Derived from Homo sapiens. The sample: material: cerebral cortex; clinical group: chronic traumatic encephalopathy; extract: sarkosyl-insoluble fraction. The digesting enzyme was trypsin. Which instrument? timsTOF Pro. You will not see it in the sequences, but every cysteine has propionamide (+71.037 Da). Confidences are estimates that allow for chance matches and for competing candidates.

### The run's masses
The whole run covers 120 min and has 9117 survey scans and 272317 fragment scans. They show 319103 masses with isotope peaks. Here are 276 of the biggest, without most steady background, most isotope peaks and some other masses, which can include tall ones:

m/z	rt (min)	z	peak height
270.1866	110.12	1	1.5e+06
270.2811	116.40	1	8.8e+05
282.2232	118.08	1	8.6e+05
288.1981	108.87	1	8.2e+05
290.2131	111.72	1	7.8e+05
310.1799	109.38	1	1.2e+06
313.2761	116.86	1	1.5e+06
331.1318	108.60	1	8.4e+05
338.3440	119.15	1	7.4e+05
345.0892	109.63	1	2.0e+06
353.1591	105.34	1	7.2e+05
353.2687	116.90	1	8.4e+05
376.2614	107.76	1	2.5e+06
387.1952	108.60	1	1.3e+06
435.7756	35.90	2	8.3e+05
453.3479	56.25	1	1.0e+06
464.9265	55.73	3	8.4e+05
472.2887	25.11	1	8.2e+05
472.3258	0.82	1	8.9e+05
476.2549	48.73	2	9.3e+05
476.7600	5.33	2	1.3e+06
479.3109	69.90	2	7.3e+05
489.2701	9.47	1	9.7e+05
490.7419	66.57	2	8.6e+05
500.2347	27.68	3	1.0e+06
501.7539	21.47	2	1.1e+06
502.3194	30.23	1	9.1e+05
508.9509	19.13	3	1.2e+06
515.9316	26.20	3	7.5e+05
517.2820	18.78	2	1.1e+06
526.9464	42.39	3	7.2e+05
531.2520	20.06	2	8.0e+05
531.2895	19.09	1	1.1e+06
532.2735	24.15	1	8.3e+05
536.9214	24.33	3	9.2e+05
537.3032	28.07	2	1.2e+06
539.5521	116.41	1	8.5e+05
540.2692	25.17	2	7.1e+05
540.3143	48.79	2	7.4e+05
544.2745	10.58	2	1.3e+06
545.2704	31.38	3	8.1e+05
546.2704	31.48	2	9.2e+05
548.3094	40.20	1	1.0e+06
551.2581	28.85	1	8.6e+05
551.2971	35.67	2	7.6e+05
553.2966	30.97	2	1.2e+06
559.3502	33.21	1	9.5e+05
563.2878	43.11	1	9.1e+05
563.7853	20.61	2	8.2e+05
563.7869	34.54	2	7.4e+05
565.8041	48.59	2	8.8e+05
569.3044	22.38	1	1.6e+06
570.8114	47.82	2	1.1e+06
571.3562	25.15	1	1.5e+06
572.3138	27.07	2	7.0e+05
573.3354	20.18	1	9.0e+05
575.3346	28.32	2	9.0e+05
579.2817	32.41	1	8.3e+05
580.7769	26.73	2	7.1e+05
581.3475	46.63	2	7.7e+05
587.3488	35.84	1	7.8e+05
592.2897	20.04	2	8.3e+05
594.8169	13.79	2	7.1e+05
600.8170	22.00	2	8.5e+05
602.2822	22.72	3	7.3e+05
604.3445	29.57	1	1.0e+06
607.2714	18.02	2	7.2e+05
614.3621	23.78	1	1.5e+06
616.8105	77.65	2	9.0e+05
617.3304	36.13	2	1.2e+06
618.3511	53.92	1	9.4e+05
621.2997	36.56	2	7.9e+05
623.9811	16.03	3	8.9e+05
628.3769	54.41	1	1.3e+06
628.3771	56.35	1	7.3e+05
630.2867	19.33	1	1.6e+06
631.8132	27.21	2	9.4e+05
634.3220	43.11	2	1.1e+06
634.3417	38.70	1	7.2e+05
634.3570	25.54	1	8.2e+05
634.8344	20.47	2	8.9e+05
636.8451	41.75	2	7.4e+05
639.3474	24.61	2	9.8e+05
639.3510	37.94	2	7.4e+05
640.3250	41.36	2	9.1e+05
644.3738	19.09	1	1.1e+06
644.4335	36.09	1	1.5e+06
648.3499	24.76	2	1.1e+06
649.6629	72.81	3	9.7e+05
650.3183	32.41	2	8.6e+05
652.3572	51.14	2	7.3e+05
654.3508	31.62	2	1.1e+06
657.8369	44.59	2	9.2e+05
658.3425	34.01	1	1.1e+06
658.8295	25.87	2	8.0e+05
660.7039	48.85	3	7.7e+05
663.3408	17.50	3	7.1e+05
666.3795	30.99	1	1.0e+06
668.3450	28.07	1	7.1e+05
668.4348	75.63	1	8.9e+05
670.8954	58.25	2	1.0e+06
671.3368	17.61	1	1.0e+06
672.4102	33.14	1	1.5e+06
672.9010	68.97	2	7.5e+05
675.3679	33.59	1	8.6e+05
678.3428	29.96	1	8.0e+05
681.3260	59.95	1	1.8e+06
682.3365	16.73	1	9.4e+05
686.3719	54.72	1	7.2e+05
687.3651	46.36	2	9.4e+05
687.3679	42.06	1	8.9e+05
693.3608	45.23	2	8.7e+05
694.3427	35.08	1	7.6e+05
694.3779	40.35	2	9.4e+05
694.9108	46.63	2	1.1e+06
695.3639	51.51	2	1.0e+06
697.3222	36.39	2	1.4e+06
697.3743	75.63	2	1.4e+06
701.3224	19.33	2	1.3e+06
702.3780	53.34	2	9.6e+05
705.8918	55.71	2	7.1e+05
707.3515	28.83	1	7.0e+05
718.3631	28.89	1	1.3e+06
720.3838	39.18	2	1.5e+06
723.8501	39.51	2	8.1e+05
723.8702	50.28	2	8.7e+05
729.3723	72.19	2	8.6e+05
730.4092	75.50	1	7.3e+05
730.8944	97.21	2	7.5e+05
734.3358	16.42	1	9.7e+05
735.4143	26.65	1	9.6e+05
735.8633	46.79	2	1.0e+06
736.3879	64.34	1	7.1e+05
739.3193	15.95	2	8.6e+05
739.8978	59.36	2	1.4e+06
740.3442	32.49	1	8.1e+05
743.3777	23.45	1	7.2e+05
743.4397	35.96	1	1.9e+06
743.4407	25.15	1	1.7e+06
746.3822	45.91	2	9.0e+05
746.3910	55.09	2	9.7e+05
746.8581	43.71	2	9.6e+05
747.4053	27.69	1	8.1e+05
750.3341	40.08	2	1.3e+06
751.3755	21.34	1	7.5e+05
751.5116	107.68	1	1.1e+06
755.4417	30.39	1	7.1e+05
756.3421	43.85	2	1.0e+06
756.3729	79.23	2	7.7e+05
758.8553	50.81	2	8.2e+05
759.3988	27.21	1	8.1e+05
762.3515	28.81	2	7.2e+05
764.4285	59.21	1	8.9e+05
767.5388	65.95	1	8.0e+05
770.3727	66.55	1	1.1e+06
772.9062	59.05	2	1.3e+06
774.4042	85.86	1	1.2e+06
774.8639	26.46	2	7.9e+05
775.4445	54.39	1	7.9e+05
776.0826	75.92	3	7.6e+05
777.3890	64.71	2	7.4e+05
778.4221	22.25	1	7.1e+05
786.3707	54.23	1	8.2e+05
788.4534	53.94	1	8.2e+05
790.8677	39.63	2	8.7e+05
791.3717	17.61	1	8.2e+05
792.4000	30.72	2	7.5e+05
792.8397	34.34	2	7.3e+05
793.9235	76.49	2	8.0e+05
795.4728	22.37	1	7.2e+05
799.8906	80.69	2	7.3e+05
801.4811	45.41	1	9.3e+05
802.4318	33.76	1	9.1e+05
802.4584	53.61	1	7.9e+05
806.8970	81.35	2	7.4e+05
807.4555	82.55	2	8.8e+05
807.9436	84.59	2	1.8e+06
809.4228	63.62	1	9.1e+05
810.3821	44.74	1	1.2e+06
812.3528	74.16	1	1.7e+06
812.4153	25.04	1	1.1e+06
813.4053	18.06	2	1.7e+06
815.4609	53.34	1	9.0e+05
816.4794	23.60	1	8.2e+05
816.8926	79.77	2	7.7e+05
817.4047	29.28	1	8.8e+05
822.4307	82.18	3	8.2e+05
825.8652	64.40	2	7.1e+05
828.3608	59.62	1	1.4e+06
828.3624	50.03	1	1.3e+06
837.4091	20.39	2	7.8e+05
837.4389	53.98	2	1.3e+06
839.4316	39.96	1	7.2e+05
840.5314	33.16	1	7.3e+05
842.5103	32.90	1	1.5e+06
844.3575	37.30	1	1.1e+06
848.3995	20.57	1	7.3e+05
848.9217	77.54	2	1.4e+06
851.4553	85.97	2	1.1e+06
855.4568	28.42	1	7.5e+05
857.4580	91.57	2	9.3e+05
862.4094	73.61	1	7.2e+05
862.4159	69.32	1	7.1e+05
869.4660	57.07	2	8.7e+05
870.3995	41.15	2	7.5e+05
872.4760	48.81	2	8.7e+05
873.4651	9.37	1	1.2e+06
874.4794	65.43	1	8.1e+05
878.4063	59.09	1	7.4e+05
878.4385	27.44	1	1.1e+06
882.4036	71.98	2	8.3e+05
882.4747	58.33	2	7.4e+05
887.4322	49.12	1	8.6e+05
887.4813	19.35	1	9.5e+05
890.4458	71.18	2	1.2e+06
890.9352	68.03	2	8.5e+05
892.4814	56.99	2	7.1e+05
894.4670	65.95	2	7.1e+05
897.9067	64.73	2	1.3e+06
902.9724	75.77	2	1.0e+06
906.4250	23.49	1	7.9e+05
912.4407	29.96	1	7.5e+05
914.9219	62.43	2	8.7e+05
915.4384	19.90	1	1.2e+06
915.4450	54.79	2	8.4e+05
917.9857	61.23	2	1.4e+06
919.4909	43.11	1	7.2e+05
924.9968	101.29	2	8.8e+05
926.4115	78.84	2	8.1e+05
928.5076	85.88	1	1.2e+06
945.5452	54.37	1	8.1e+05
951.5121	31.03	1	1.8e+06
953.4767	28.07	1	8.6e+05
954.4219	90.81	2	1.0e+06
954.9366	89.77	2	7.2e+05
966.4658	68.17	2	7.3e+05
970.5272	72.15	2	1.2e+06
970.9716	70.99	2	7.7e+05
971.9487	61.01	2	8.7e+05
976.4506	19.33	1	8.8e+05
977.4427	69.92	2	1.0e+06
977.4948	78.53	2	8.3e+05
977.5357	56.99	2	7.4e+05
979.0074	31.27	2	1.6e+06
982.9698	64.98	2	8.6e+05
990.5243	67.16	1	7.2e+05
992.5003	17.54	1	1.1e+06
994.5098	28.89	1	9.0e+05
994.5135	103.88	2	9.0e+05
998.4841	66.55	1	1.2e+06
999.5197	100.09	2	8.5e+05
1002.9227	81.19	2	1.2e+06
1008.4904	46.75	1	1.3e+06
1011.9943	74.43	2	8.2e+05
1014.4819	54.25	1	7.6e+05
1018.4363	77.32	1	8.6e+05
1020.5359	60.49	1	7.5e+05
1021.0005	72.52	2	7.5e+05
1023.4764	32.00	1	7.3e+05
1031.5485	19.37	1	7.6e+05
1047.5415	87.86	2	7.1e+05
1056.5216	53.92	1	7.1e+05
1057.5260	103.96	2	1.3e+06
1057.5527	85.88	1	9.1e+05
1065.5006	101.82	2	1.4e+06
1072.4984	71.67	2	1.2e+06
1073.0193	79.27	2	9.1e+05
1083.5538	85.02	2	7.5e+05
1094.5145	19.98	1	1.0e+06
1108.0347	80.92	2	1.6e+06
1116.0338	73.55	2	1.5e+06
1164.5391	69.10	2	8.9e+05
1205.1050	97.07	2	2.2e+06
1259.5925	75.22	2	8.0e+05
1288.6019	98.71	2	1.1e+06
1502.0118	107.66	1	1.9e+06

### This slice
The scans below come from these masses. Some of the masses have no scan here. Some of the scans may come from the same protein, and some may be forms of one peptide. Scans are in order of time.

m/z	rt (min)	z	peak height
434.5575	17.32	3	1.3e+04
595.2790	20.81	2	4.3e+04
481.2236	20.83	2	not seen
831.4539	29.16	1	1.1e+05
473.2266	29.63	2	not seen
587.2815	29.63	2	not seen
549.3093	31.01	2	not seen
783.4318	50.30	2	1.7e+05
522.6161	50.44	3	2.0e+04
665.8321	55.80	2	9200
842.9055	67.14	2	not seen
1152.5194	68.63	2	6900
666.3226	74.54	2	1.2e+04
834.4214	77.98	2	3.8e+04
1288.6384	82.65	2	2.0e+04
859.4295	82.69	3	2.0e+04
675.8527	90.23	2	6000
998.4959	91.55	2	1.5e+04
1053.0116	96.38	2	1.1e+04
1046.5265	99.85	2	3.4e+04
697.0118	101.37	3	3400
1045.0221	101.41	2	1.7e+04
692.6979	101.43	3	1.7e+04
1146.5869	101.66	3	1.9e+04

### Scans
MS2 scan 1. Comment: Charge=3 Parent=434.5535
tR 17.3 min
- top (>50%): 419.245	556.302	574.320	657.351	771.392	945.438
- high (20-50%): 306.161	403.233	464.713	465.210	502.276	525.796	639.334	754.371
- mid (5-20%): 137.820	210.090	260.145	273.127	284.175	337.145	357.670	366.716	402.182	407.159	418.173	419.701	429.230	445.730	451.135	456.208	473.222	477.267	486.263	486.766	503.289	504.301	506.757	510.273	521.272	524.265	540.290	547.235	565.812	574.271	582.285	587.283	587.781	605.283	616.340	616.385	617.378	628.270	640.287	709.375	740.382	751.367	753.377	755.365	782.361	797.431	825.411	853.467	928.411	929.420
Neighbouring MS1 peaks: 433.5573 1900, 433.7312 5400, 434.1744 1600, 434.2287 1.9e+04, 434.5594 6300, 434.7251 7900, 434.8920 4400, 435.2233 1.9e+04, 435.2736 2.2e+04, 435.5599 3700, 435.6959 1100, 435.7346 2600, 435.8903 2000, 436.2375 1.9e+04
Fragment assignments: 306.161: y2, 419.245: y3, 556.302: y4, 657.351: y5, 771.392: y6, 945.438: y7, 473.222: y7++, 587.283: y9++, 639.334: y5-H2O, 753.377: y6-H2O, 754.371: y6-NH3, 928.411: y7-NH3, 464.713: y7-NH3++, 628.270: b5-NH3, 402.182: internal LCN, 587.781: y9++ isotope, 929.420: y7-NH3 isotope
Likeliest peptide: KDLCNTHLMR (firm)

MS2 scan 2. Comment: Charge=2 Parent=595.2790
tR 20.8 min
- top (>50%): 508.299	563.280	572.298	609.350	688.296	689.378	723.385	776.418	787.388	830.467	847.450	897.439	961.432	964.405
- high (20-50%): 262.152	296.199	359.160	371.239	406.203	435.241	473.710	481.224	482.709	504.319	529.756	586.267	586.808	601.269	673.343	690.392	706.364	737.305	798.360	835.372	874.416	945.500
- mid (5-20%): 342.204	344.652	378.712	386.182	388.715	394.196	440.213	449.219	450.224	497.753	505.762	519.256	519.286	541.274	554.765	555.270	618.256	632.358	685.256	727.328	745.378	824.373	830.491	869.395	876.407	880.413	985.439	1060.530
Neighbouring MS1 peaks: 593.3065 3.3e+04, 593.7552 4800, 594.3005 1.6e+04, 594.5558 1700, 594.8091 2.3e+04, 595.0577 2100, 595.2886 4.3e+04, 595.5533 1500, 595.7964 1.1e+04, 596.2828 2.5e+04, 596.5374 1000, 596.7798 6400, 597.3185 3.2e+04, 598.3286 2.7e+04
Fragment assignments: 435.241: y3, 572.298: y4, 673.343: y5, 787.388: y6, 394.196: y6++, 961.432: y7, 481.224: y7++, 618.256: b5, 371.239: y3-CH4SO, 508.299: y4-CH4SO, 555.270: y4-NH3, 609.350: y5-CH4SO, 723.385: y6-CH4SO, 897.439: y7-CH4SO, 449.219: y7-CH4SO++, 737.305: b6-H2O, 563.280: parent-CH4SO++, 586.267: parent-H2O++
Likeliest peptide: DLCNTHLM(ox)R (firm)
Probable second peptide in the scan: KDDPTLLSSGR/2 at m/z 594.82, with 406.203: y4, 519.286: y5, 830.467: y8, 945.500: y9, 1060.530: y10

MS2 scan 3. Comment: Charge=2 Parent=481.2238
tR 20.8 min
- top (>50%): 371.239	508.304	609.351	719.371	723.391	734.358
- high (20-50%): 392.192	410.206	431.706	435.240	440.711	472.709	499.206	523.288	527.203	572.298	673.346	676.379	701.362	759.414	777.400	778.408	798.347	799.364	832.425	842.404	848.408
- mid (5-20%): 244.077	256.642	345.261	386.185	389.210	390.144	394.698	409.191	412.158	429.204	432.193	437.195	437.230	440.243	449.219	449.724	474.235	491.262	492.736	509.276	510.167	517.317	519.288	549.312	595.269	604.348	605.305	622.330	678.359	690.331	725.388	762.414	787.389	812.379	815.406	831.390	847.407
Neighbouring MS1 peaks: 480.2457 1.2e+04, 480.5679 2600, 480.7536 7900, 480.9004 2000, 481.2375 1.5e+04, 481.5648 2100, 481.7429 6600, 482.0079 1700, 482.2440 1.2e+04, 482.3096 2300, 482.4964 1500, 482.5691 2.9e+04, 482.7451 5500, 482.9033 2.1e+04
Compared with scan 2, the neutral mass is about 228.11 Da lighter. Shared peaks include that scan's y3, y4, y5 and y6. Moved by the same mass: that scan's b5 to 390.144 (b3 here).
Fragment assignments: 435.240: y3, 572.298: y4, 673.346: y5, 787.389: y6, 390.144: b3, 527.203: b4, 371.239: y3-CH4SO, 609.351: y5-CH4SO, 723.391: y6-CH4SO, 499.206: a4, 449.219: parent-CH4SO++, 472.709: parent-NH3++, 449.724: parent-CH4SO++ isotope
Likeliest peptide: CNTHLM(ox)R (tentative)

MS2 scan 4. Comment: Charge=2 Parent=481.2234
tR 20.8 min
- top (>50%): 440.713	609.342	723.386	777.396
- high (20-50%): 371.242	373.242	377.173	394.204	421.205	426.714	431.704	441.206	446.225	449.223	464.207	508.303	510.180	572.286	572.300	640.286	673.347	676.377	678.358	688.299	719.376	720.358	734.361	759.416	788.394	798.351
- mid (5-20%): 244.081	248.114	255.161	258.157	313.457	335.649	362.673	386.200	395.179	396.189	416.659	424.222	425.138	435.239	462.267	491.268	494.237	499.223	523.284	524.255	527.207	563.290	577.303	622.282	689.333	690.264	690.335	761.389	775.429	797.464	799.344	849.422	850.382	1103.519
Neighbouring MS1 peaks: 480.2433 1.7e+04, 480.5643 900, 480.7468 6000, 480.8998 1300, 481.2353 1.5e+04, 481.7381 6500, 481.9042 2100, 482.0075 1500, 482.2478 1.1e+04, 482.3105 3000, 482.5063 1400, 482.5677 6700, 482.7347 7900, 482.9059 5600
Against scan 2, this peptide measures about 228.11 Da lighter. The peaks in common include scan 2's y3, y4, y5 and y6++.
Fragment assignments: 435.239: y3, 572.300: y4, 673.347: y5, 394.204: y6++, 527.207: b4, 640.286: b5, 258.157: y2-CH4SO, 371.242: y3-CH4SO, 508.303: y4-CH4SO, 510.180: b4-NH3, 622.282: b5-H2O, 449.223: parent-CH4SO++
Likeliest peptide: CNTHLM(ox)R (good)

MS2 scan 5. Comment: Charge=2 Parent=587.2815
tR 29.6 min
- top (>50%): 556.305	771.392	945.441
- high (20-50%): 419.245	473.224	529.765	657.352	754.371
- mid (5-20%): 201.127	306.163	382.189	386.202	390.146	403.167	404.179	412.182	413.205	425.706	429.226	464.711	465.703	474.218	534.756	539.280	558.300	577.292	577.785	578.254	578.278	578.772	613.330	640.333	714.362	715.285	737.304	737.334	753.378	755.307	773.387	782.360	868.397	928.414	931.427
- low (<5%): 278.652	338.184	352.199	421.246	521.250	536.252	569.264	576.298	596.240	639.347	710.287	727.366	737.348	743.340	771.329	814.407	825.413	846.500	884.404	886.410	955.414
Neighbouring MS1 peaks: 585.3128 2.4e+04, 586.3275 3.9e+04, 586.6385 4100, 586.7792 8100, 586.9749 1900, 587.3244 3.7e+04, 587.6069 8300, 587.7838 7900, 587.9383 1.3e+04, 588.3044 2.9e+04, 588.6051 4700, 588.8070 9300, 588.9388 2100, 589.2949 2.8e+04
Relative to scan 2, this peptide measures about 15.99 Da lighter. Shifted by that mass, divided by the ion's charge: scan 2's y3 to 419.245, y4 to 556.305, y5 to 657.352, y6 to 771.392, y6++ to 386.202.
Fragment assignments: 306.163: y2, 419.245: y3, 556.305: y4, 278.652: y4++, 657.352: y5, 771.392: y6, 386.202: y6++, 945.441: y7, 473.224: y7++, 529.765: y8++, 403.167: b3, 755.307: b6, 868.397: b7, 539.280: y4-NH3, 639.347: y5-H2O, 640.333: y5-NH3, 753.378: y6-H2O, 754.371: y6-NH3, 928.414: y7-NH3, 464.711: y7-NH3++, 521.250: y8-NH3++, 737.304: b6-H2O, 425.706: b7-H2O++, 201.127: a2, 578.278: parent-H2O++, 578.772: parent-NH3++, 352.199: internal THL, 382.189: internal HLM, 390.146: internal CNT
Likeliest peptide: DLCNTHLMR (firm)

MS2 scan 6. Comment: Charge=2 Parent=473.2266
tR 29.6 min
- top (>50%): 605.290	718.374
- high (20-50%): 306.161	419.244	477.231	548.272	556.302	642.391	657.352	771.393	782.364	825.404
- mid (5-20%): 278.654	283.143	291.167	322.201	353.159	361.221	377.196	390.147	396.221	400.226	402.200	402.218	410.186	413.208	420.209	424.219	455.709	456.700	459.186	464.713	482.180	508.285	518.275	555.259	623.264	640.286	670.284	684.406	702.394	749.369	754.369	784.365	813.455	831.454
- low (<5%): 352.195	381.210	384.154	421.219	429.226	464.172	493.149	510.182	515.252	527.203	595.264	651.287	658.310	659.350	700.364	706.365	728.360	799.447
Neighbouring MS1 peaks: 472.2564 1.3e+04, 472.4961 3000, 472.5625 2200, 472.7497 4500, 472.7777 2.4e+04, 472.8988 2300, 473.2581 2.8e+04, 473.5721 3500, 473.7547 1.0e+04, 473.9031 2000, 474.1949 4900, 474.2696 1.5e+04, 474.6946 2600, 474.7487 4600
Against scan 4, this peptide measures about 15.99 Da lighter. Recurring here: scan 4's b4 and b5. Moved by the same mass: that scan's y3 to 419.244, y4 to 556.302, y5 to 657.352.
Fragment assignments: 306.161: y2, 419.244: y3, 556.302: y4, 278.654: y4++, 657.352: y5, 771.393: y6, 390.147: b3, 527.203: b4, 640.286: b5, 402.218: y3-NH3, 754.369: y6-NH3, 377.196: y6-H2O++, 510.182: b4-NH3, 623.264: b5-NH3, 464.713: parent-NH3++, 352.195: internal THL, 353.159: internal NTH
Likeliest peptide: CNTHLMR (firm)

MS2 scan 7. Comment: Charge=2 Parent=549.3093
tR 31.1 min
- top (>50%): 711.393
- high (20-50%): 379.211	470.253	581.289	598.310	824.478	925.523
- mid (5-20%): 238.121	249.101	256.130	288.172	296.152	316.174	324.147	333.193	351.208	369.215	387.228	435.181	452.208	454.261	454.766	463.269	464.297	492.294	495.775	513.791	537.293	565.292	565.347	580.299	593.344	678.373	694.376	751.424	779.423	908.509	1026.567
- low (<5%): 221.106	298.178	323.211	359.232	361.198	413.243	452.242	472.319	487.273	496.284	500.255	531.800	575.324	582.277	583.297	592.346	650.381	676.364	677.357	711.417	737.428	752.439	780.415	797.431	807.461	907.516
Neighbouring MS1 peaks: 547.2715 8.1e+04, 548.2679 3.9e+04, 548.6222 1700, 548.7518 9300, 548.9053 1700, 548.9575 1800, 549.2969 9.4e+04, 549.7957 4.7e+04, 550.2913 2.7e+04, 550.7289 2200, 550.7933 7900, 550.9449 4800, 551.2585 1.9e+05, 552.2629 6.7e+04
Fragment assignments: 333.193: y2, 470.253: y3, 598.310: y4, 711.393: y5, 824.478: y6, 925.523: y7, 463.269: y7++, 1026.567: y8, 513.791: y8++, 387.228: b4, 452.242: y3-H2O, 580.299: y4-H2O, 581.289: y4-NH3, 694.376: y5-NH3, 807.461: y6-NH3, 907.516: y7-H2O, 908.509: y7-NH3, 454.261: y7-H2O++, 256.130: b3-H2O, 369.215: b4-H2O, 359.232: a4, 296.152: internal HW-CO, 324.147: internal HW, 379.211: internal LQH, 452.208: internal QHW, 492.294: internal ILQH, 565.292: internal LQHW, 454.766: y7-H2O++ isotope
Likeliest peptide: ATTILQHWK (firm)

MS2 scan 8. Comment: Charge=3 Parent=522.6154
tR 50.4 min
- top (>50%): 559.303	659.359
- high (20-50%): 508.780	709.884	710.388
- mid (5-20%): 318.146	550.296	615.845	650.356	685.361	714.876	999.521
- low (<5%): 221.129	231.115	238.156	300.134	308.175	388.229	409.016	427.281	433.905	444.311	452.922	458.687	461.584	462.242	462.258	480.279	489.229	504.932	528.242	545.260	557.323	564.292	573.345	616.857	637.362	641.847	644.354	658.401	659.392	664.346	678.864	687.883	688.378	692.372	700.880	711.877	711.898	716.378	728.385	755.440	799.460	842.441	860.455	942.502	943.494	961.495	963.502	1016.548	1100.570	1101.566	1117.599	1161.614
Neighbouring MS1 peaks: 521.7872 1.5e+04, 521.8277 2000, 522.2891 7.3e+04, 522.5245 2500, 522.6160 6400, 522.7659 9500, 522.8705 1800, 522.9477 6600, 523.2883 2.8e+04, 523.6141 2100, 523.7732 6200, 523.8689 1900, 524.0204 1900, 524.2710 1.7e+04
Fragment assignments: 444.311: y3, 573.345: y4, 1016.548: y9, 508.780: y9++, 1117.599: y10, 559.303: y10++, 615.845: y11++, 659.359: y12++, 709.884: y13++, 550.296: b5, 427.281: y3-NH3, 685.361: y5-NH3, 942.502: y8-NH3, 999.521: y9-NH3, 1100.570: y10-NH3, 650.356: y12-H2O++, 700.880: y13-H2O++, 231.115: b2-H2O, 318.146: b3-H2O, 221.129: a2, 710.388: y13++ isotope, 1101.566: y10-NH3 isotope
Likeliest peptide: FTSLTGGSLEELRR (firm)

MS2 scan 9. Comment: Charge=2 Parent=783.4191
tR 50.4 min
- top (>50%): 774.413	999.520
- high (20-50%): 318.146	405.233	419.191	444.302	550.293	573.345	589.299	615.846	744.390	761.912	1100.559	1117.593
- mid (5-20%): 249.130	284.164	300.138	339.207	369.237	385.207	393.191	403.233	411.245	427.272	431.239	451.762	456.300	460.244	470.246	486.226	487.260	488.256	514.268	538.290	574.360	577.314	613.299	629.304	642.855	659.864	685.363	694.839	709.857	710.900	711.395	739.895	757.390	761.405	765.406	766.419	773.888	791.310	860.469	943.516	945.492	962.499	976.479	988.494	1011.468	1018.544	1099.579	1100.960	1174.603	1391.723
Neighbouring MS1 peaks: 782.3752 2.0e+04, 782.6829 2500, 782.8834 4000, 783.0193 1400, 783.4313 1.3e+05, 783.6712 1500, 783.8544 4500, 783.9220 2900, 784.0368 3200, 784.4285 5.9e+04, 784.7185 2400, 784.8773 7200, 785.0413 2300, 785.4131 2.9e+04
The same neutral mass as scan 8, in a different charge state and at about the same time. Shared peaks include scan 8's b5, y3, y4, y10 and y11++.
Fragment assignments: 444.302: y3, 573.345: y4, 451.762: y7++, 1117.593: y10, 615.846: y11++, 550.293: b5, 1391.723: b13, 427.272: y3-NH3, 685.363: y5-NH3, 999.520: y9-NH3, 1099.579: y10-H2O, 1100.559: y10-NH3, 318.146: b3-H2O, 589.299: b6-H2O, 774.413: parent-H2O++
Likeliest peptide: FTSLTGGSLEELRR (firm)

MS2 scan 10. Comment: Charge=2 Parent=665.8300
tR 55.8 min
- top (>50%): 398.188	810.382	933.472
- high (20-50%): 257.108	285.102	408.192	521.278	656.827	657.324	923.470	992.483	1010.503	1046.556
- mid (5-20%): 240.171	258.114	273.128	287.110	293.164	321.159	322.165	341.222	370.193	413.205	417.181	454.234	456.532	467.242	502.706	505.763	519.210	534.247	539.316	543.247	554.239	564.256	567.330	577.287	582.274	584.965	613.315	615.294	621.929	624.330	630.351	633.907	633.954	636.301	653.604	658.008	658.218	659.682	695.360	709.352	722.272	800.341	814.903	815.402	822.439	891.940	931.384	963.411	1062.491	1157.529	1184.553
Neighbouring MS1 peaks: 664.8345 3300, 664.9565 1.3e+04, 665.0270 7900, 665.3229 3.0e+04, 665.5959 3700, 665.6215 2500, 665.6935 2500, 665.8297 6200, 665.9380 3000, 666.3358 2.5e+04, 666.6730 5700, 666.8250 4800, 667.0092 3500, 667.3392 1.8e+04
Fragment assignments: nothing assigned
Likeliest peptide: unknown

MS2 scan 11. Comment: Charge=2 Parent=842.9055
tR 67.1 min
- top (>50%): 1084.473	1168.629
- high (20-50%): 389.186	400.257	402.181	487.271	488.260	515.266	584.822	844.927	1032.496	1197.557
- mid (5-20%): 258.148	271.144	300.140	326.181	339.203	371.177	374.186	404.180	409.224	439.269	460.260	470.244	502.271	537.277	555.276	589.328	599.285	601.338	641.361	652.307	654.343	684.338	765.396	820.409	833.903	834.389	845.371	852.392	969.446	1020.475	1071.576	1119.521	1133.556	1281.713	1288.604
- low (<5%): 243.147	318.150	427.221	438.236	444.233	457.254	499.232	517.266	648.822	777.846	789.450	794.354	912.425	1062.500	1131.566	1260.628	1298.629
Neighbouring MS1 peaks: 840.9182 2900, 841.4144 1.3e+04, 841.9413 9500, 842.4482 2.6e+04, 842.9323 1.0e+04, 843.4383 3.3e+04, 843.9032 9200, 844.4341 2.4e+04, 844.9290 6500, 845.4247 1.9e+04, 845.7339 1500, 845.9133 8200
Fragment assignments: 409.224: y3, 537.277: y4, 652.307: y5, 765.396: y6, 912.425: y7, 969.446: y8, 1084.473: y9, 1197.557: y10, 599.285: y10++, 648.822: y11++, 684.338: y12++, 318.150: b3, 389.186: b4, 488.260: b5, 601.338: b6, 1020.475: y9-CH4SO, 1133.556: y10-CH4SO, 300.140: b3-H2O, 371.177: b4-H2O, 470.244: b5-H2O, 460.260: a5, 833.903: parent-H2O++, 834.389: parent-NH3++, 258.148: internal VSA
Likeliest peptide: MVSAVLN(deam)GM(ox)LDQSFR (firm)

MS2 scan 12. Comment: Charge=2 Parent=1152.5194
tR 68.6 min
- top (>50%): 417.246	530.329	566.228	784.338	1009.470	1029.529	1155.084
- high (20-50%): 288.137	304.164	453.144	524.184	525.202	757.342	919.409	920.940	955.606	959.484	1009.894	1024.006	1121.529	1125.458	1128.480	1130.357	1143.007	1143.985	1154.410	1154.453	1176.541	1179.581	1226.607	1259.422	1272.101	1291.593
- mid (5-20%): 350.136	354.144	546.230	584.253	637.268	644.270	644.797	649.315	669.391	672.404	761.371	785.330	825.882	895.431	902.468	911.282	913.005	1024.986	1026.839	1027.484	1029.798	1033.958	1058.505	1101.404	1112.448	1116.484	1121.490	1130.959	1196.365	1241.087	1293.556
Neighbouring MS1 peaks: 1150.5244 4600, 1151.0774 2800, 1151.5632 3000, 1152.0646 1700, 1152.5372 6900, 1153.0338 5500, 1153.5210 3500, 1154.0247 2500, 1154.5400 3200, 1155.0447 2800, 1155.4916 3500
Fragment assignments: 304.164: y2, 417.246: y3, 530.329: y4, 1029.529: y9, 288.137: b2, 566.228: b4, 637.268: b5, 784.338: b6, 1128.480: b9, 1226.607: y11-CH4SO, 825.882: y14-NH3++, 1143.985: parent-NH3++, 350.136: internal YDA, 453.144: internal CYD, 524.184: internal CYDA
Likeliest peptide: LCYDAFTENM(ox)AGENQLLER (firm)

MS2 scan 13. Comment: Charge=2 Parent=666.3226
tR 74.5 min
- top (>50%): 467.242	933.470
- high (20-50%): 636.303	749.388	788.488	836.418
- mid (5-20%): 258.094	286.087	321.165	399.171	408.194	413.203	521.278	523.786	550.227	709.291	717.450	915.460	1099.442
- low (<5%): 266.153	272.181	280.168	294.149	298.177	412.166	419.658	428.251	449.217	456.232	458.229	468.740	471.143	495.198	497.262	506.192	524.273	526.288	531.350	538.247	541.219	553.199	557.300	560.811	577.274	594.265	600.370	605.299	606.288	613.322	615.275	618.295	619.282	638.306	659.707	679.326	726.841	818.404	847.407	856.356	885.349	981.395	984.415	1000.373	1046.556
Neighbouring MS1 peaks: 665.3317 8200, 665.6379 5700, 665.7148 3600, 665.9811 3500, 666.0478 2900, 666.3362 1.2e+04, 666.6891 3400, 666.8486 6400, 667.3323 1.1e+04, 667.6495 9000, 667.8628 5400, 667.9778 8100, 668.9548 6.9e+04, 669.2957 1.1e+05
Fragment assignments: 321.165: y2, 408.194: y3, 521.278: y4, 636.303: y5, 749.388: y6, 836.418: y7, 933.470: y8, 467.242: y8++, 1046.556: y9, 523.786: y9++, 286.087: b2, 399.171: b3, 618.295: y5-H2O, 619.282: y5-NH3, 818.404: y7-H2O, 915.460: y8-H2O, 458.229: y8-H2O++, 258.094: a2, 280.168: internal LPS-H2O, 298.177: internal LPS, 413.203: internal PSLD, 526.288: internal PSLDL, 613.322: internal PSLDLS
Likeliest peptide: (pyro)-QCLPSLDLSCK (firm)

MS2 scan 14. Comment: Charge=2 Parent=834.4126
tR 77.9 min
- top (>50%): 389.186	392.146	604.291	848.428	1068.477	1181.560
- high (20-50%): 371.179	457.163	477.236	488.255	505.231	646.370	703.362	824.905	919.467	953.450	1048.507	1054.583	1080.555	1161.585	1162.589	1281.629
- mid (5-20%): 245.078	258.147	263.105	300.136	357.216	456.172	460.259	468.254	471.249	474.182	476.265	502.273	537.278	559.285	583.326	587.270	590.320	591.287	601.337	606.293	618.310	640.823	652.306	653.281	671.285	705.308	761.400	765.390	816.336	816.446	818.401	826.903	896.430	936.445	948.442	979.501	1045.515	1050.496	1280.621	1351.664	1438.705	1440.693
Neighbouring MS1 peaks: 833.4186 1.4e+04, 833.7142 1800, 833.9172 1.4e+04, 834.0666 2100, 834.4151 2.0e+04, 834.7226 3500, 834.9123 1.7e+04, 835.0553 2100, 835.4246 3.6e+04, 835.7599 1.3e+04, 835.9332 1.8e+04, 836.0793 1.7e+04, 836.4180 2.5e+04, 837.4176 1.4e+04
Against scan 11, this peptide measures about 16.99 Da lighter. Shared peaks include that scan's b4, b5, b6, y4, y5 and y6.
Fragment assignments: 537.278: y4, 652.306: y5, 765.390: y6, 896.430: y7, 953.450: y8, 389.186: b4, 488.255: b5, 601.337: b6, 300.136: b3-H2O, 371.179: b4-H2O, 583.326: b6-H2O, 460.259: a5, 258.147: internal VSA, 357.216: internal VSAV
Likeliest peptide: MVSAVLNGMLDQSFR (firm)
Probable second peptide in the scan: FDEILEASDGIMVAR/2 at m/z 833.41, with 263.105: b2, 392.146: b3, 476.265: y4, 505.231: b4, 618.310: b5, 646.370: y6, 761.400: y7, 848.428: y8, 919.467: y9, 1048.507: y10

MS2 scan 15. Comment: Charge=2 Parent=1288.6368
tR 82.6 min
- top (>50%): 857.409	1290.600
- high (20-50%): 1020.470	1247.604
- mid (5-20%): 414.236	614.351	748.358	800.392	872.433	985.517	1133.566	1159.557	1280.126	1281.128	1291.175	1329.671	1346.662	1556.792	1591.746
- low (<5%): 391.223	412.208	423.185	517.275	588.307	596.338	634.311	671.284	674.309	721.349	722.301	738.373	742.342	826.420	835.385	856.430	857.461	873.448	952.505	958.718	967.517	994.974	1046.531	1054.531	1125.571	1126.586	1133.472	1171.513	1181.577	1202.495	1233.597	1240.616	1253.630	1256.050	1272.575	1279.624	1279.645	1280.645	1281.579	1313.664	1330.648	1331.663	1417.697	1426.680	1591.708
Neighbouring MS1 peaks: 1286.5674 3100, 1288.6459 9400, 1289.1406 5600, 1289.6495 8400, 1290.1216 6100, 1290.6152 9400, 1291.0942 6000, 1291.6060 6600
Fragment assignments: 517.275: y4, 588.307: y5, 800.392: y7, 857.409: y8, 1020.470: y9, 1133.566: y10, 1247.604: y11, 1346.662: y12, 1417.697: y13, 1591.746: y14, 1181.577: y21++, 414.236: b4, 614.351: b6, 872.433: b8, 985.517: b9, 1159.557: b10, 1329.671: b12, 1556.792: b14, 596.338: b6-H2O, 967.517: b9-H2O, 1426.680: b13-NH3, 1279.624: parent-H2O++, 1280.126: parent-NH3++
Likeliest peptide: ITAQSIEELCAVNLYGPDAQVDR (firm)

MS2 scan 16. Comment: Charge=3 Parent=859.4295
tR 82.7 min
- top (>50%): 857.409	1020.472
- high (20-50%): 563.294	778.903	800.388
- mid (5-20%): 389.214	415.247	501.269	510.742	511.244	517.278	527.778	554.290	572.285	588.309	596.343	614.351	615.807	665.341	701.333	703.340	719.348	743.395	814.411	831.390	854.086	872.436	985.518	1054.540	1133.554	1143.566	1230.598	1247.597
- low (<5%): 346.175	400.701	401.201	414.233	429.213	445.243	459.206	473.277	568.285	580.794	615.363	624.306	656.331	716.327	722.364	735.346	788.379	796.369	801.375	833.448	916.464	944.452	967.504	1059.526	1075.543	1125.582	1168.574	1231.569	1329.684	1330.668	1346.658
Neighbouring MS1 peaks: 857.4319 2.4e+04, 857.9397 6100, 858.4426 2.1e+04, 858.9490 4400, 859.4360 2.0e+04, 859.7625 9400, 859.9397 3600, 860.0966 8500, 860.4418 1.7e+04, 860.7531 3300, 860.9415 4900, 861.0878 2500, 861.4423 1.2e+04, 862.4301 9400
The same neutral mass as scan 15, at another charge and at about the same time. The peaks in common include that scan's y4, y5, y7, y8, y9, y10, y11 and y12.
Fragment assignments: 389.214: y3, 517.278: y4, 588.309: y5, 703.340: y6, 800.388: y7, 400.701: y7++, 857.409: y8, 429.213: y8++, 1020.472: y9, 510.742: y9++, 1133.554: y10, 1247.597: y11, 624.306: y11++, 1346.658: y12, 796.369: y14++, 414.233: b4, 501.269: b5, 614.351: b6, 743.395: b7, 872.436: b8, 985.518: b9, 1230.598: b11, 1329.684: b12, 596.343: b6-H2O, 967.504: b9-H2O, 459.206: internal SIEE, 401.201: y7++ isotope
Likeliest peptide: ITAQSIEELCAVNLYGPDAQVDR (firm)

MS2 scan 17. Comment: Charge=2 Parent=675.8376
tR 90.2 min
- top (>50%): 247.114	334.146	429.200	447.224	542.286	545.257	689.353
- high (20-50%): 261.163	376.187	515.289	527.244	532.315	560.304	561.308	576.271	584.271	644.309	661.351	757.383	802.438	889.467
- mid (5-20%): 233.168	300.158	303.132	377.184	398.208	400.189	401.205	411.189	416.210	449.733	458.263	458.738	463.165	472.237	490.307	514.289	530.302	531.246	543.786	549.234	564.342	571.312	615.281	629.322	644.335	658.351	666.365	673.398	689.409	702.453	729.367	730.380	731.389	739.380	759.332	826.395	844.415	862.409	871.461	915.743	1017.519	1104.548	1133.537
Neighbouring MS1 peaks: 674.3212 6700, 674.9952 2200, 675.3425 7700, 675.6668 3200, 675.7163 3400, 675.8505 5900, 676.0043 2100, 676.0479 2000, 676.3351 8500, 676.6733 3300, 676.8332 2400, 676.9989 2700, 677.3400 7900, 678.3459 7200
Fragment assignments: 247.114: y2, 334.146: y3, 549.234: y5, 261.163: b2, 376.187: b3, 447.224: b4, 560.304: b5, 689.353: b6, 802.438: b7, 889.467: b8, 1017.519: b9, 1104.548: b10, 644.309: y6-H2O, 871.461: b8-H2O, 233.168: a2, 532.315: a5, 661.351: a6, 300.158: internal LDA, 303.132: internal SQS, 429.200: internal DALE
Likeliest peptide: FLDALELSQSPM (firm)

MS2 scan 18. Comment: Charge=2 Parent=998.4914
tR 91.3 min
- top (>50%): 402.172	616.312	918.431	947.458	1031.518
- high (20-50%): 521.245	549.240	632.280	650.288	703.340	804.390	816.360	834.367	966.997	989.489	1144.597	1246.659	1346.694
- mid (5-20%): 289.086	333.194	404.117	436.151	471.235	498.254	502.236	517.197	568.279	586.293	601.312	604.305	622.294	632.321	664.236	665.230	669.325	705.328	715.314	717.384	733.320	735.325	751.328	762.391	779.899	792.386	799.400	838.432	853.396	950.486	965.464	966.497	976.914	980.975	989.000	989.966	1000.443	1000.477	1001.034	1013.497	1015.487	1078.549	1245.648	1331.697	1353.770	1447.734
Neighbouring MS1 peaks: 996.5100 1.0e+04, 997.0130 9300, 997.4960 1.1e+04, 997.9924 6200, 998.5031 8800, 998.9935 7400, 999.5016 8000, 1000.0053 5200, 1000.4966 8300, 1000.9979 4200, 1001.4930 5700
Fragment assignments: 333.194: y2, 616.312: y5, 703.340: y6, 804.390: y7, 918.431: y8, 1031.518: y9, 1144.597: y10, 1245.648: y11, 1346.694: y12, 1447.734: y13, 402.172: b3, 549.240: b4, 650.288: b5, 751.328: b6, 965.464: b8, 1078.549: b9, 502.236: y4-NH3, 1013.497: y9-H2O, 632.280: b5-H2O, 733.320: b6-H2O, 834.367: b7-H2O, 947.458: b8-H2O, 521.245: a4, 622.294: a5, 989.489: parent-H2O++, 989.966: parent-NH3++
Likeliest peptide: (fo)-IMEFTTTLLNTSPEGWK (good)

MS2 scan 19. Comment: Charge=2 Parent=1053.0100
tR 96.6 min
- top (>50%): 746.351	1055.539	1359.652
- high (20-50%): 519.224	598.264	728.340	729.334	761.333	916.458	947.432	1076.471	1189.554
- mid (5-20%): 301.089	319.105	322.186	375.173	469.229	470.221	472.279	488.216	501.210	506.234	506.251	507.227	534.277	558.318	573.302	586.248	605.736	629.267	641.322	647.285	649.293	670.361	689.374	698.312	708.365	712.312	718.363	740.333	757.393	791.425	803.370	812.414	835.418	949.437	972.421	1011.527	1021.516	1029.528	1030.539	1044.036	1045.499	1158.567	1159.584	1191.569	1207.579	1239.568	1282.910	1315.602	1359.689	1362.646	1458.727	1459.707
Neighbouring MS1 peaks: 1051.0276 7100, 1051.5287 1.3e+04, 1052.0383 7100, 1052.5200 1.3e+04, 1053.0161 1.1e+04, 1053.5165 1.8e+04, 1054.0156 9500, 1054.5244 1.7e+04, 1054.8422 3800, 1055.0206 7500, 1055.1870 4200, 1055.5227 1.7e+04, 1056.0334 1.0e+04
Fragment assignments: 322.186: y2, 469.229: y3, 598.264: y4, 761.333: y5, 947.432: y7, 1076.471: y8, 1189.554: y9, 1359.652: y11, 1458.727: y12, 319.105: b3, 519.224: b5, 647.285: b6, 746.351: b7, 803.370: b8, 916.458: b9, 1029.528: b10, 1158.567: b11, 835.418: y14-H2O++, 501.210: b5-H2O, 629.267: b6-H2O, 728.340: b7-H2O, 729.334: b7-NH3, 1011.527: b10-H2O
Likeliest peptide: GSCVTQVGLLESVYEM(ox)FR (firm)

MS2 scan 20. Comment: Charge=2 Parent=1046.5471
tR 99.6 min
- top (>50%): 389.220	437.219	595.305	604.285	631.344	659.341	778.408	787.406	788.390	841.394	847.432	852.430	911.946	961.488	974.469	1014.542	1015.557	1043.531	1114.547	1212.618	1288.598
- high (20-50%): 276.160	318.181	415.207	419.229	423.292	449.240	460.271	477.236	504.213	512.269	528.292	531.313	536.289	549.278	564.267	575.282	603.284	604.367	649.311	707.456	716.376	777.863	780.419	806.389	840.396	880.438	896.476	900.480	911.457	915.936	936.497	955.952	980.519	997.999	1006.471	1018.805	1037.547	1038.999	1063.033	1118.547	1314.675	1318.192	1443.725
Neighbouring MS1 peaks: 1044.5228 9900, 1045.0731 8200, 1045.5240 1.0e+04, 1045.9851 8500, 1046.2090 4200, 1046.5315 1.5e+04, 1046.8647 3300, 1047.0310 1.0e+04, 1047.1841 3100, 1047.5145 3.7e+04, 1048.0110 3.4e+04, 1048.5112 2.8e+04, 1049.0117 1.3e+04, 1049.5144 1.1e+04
Fragment assignments: 276.160: y2, 531.313: y5, 896.476: y8, 1043.531: y9, 1114.547: y10, 1314.675: y12, 1443.725: y13, 852.430: y15++, 961.488: y17++, 389.220: b4, 536.289: b5, 778.408: b7, 549.278: y10-NH3++, 847.432: b8-H2O, 1014.542: parent-CH4SO++, 1037.547: parent-H2O++, 318.181: internal VAF, 477.236: internal FLES
Likeliest peptide: AVAFFLESIAM(ox)HDIIAAEK (good)

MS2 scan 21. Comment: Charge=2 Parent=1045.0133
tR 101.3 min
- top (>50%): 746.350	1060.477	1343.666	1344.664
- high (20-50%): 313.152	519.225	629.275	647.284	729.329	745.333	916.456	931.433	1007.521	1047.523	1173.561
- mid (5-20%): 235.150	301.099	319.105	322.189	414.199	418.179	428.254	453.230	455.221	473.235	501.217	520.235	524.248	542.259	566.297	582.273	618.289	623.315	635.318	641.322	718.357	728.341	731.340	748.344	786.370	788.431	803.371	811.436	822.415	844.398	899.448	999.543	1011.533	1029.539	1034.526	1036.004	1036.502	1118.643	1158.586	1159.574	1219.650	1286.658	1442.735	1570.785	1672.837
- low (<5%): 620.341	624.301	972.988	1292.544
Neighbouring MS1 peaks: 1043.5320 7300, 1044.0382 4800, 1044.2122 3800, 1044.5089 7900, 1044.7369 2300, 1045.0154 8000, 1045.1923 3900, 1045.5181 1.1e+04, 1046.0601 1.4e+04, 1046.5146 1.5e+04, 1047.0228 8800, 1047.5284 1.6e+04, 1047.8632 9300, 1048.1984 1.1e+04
Compared with scan 19, the neutral mass is about 15.99 Da lighter. Recurring here: scan 19's b5, b6, b7, b8, b9, b10, b11 and y2. Moved by the same mass: that scan's y3 to 453.230, y4 to 582.273, y5 to 745.333, y7 to 931.433, y8 to 1060.477.
Fragment assignments: 322.189: y2, 453.230: y3, 582.273: y4, 745.333: y5, 844.398: y6, 931.433: y7, 1060.477: y8, 1173.561: y9, 1286.658: y10, 1343.666: y11, 1442.735: y12, 1570.785: y13, 972.988: y16++, 319.105: b3, 418.179: b4, 519.225: b5, 647.284: b6, 746.350: b7, 803.371: b8, 916.456: b9, 1029.539: b10, 1158.586: b11, 1344.664: b13, 635.318: y10-NH3++, 301.099: b3-H2O, 501.217: b5-H2O, 629.275: b6-H2O, 728.341: b7-H2O, 729.329: b7-NH3, 1011.533: b10-H2O, 718.357: a7, 1036.004: parent-H2O++, 1036.502: parent-NH3++
Likeliest peptide: GSCVTQVGLLESVYEMFR (firm)

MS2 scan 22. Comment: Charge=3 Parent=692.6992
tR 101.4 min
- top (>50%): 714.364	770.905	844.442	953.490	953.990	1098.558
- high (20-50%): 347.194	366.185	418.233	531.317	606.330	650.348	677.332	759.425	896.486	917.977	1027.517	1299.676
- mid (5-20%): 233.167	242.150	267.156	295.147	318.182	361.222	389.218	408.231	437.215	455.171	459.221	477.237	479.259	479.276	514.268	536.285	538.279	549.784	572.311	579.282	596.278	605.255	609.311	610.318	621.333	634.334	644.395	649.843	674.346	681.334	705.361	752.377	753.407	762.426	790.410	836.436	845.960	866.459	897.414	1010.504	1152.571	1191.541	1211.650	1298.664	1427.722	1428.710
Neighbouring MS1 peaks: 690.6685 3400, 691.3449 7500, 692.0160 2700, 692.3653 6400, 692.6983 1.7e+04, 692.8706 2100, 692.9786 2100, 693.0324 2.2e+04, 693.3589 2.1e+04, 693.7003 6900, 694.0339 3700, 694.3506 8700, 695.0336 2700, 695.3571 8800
Against scan 20, the neutral mass is about 16.00 Da lighter. The peaks in common include scan 20's b4, b5, y5 and y8. Moved by the same mass, divided by the ion's charge: that scan's y9 to 1027.517, y10 to 1098.558, y12 to 1298.664, y13 to 1427.722, y15++ to 844.442.
Fragment assignments: 347.194: y3, 418.233: y4, 531.317: y5, 644.395: y6, 759.425: y7, 896.486: y8, 1027.517: y9, 514.268: y9++, 1098.558: y10, 549.784: y10++, 1211.650: y11, 606.330: y11++, 1298.664: y12, 649.843: y12++, 1427.722: y13, 714.364: y13++, 770.905: y14++, 844.442: y15++, 917.977: y16++, 953.490: y17++, 242.150: b3, 389.218: b4, 536.285: b5, 1010.504: y9-NH3, 705.361: y13-H2O++, 1299.676: b12-H2O, 361.222: a4, 318.182: internal VAF, 408.231: internal FFL, 455.171: internal AMHD, 477.237: internal FLES, 479.259: internal HDII, 650.348: y12++ isotope, 953.990: y17++ isotope
Likeliest peptide: AVAFFLESIAMHDIIAAEK (firm)

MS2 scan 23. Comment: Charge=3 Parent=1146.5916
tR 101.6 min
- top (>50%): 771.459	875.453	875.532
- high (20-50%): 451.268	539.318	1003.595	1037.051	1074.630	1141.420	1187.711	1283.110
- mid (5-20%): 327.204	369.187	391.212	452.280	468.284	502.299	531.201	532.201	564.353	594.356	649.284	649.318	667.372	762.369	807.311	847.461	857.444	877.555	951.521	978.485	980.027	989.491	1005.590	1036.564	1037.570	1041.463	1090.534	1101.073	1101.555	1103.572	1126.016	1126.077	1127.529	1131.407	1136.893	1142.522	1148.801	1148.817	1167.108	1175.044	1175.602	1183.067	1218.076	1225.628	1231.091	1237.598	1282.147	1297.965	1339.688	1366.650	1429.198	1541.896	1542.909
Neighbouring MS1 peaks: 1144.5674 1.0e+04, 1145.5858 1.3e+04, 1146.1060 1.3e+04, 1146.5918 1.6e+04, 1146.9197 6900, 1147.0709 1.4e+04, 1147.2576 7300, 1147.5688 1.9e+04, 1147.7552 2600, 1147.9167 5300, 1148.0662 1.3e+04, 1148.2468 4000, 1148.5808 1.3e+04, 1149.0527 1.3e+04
Fragment assignments: 451.268: y3, 564.353: y4, 875.532: y7, 1003.595: y8, 502.299: y8++, 1074.630: y9, 1187.711: y10, 594.356: y10++, 1541.896: y14, 771.459: y14++, 1036.564: y20++, 1101.073: y21++, 1282.147: y24++, 1103.572: y31+++, 649.284: b6, 762.369: b7, 875.453: b8, 989.491: b9, 1090.534: b10, 1237.598: b11, 1366.650: b12, 857.444: b8-H2O, 468.284: internal PSGIL, 539.318: internal PSGILA, 1542.909: y14 isotope
Likeliest peptide: EEGVSFLINTFEGGGCGQPSGILAQPTLLYLR (good)

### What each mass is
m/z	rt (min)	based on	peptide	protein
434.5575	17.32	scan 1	KDLCNTHLMR	PRKDC
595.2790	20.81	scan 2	DLCNTHLM(ox)R	PRKDC
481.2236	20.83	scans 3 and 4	CNTHLM(ox)R	PRKDC
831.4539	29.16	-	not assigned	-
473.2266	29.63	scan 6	CNTHLMR	PRKDC
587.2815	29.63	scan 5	DLCNTHLMR	PRKDC
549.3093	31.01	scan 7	ATTILQHWK	PRKDC
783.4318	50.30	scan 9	FTSLTGGSLEELRR	PRKDC
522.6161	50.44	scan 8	FTSLTGGSLEELRR	PRKDC
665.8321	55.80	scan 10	not assigned	-
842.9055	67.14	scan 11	MVSAVLN(deam)GM(ox)LDQSFR	PRKDC
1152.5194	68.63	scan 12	LCYDAFTENM(ox)AGENQLLER	PRKDC
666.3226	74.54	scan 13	(pyro)-QCLPSLDLSCK	PRKDC
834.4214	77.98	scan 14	MVSAVLNGMLDQSFR	PRKDC
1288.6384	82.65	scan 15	ITAQSIEELCAVNLYGPDAQVDR	PRKDC
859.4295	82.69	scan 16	ITAQSIEELCAVNLYGPDAQVDR	PRKDC
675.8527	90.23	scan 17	FLDALELSQSPM	PRKDC
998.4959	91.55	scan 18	(fo)-IMEFTTTLLNTSPEGWK	PRKDC
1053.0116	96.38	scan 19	GSCVTQVGLLESVYEM(ox)FR	PRKDC
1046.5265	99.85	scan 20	AVAFFLESIAM(ox)HDIIAAEK	PRKDC
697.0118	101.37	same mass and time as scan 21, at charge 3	GSCVTQVGLLESVYEMFR	PRKDC
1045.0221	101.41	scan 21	GSCVTQVGLLESVYEMFR	PRKDC
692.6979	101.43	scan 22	AVAFFLESIAMHDIIAAEK	PRKDC
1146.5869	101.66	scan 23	EEGVSFLINTFEGGGCGQPSGILAQPTLLYLR	PRKDC

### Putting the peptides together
- Scans 1, 2, 4, 5, 6, 7, 8, 9, 11, 12, 13, 14, 15, 16, 17, 18, 19, 20, 21, 22 and 23: 14 peptides of DNA-dependent protein kinase catalytic subunit (PRKDC, P78527). These scans cover residues 1214-1245, 1293-1311, 1341-1357, 1361-1370, 1423-1445, 1498-1508, 1592-1606, 1619-1627, 1699-1712, 1746-1757, 1789-1806 and 1918-1936 of its 4128 residues. Scan 3 may belong here too.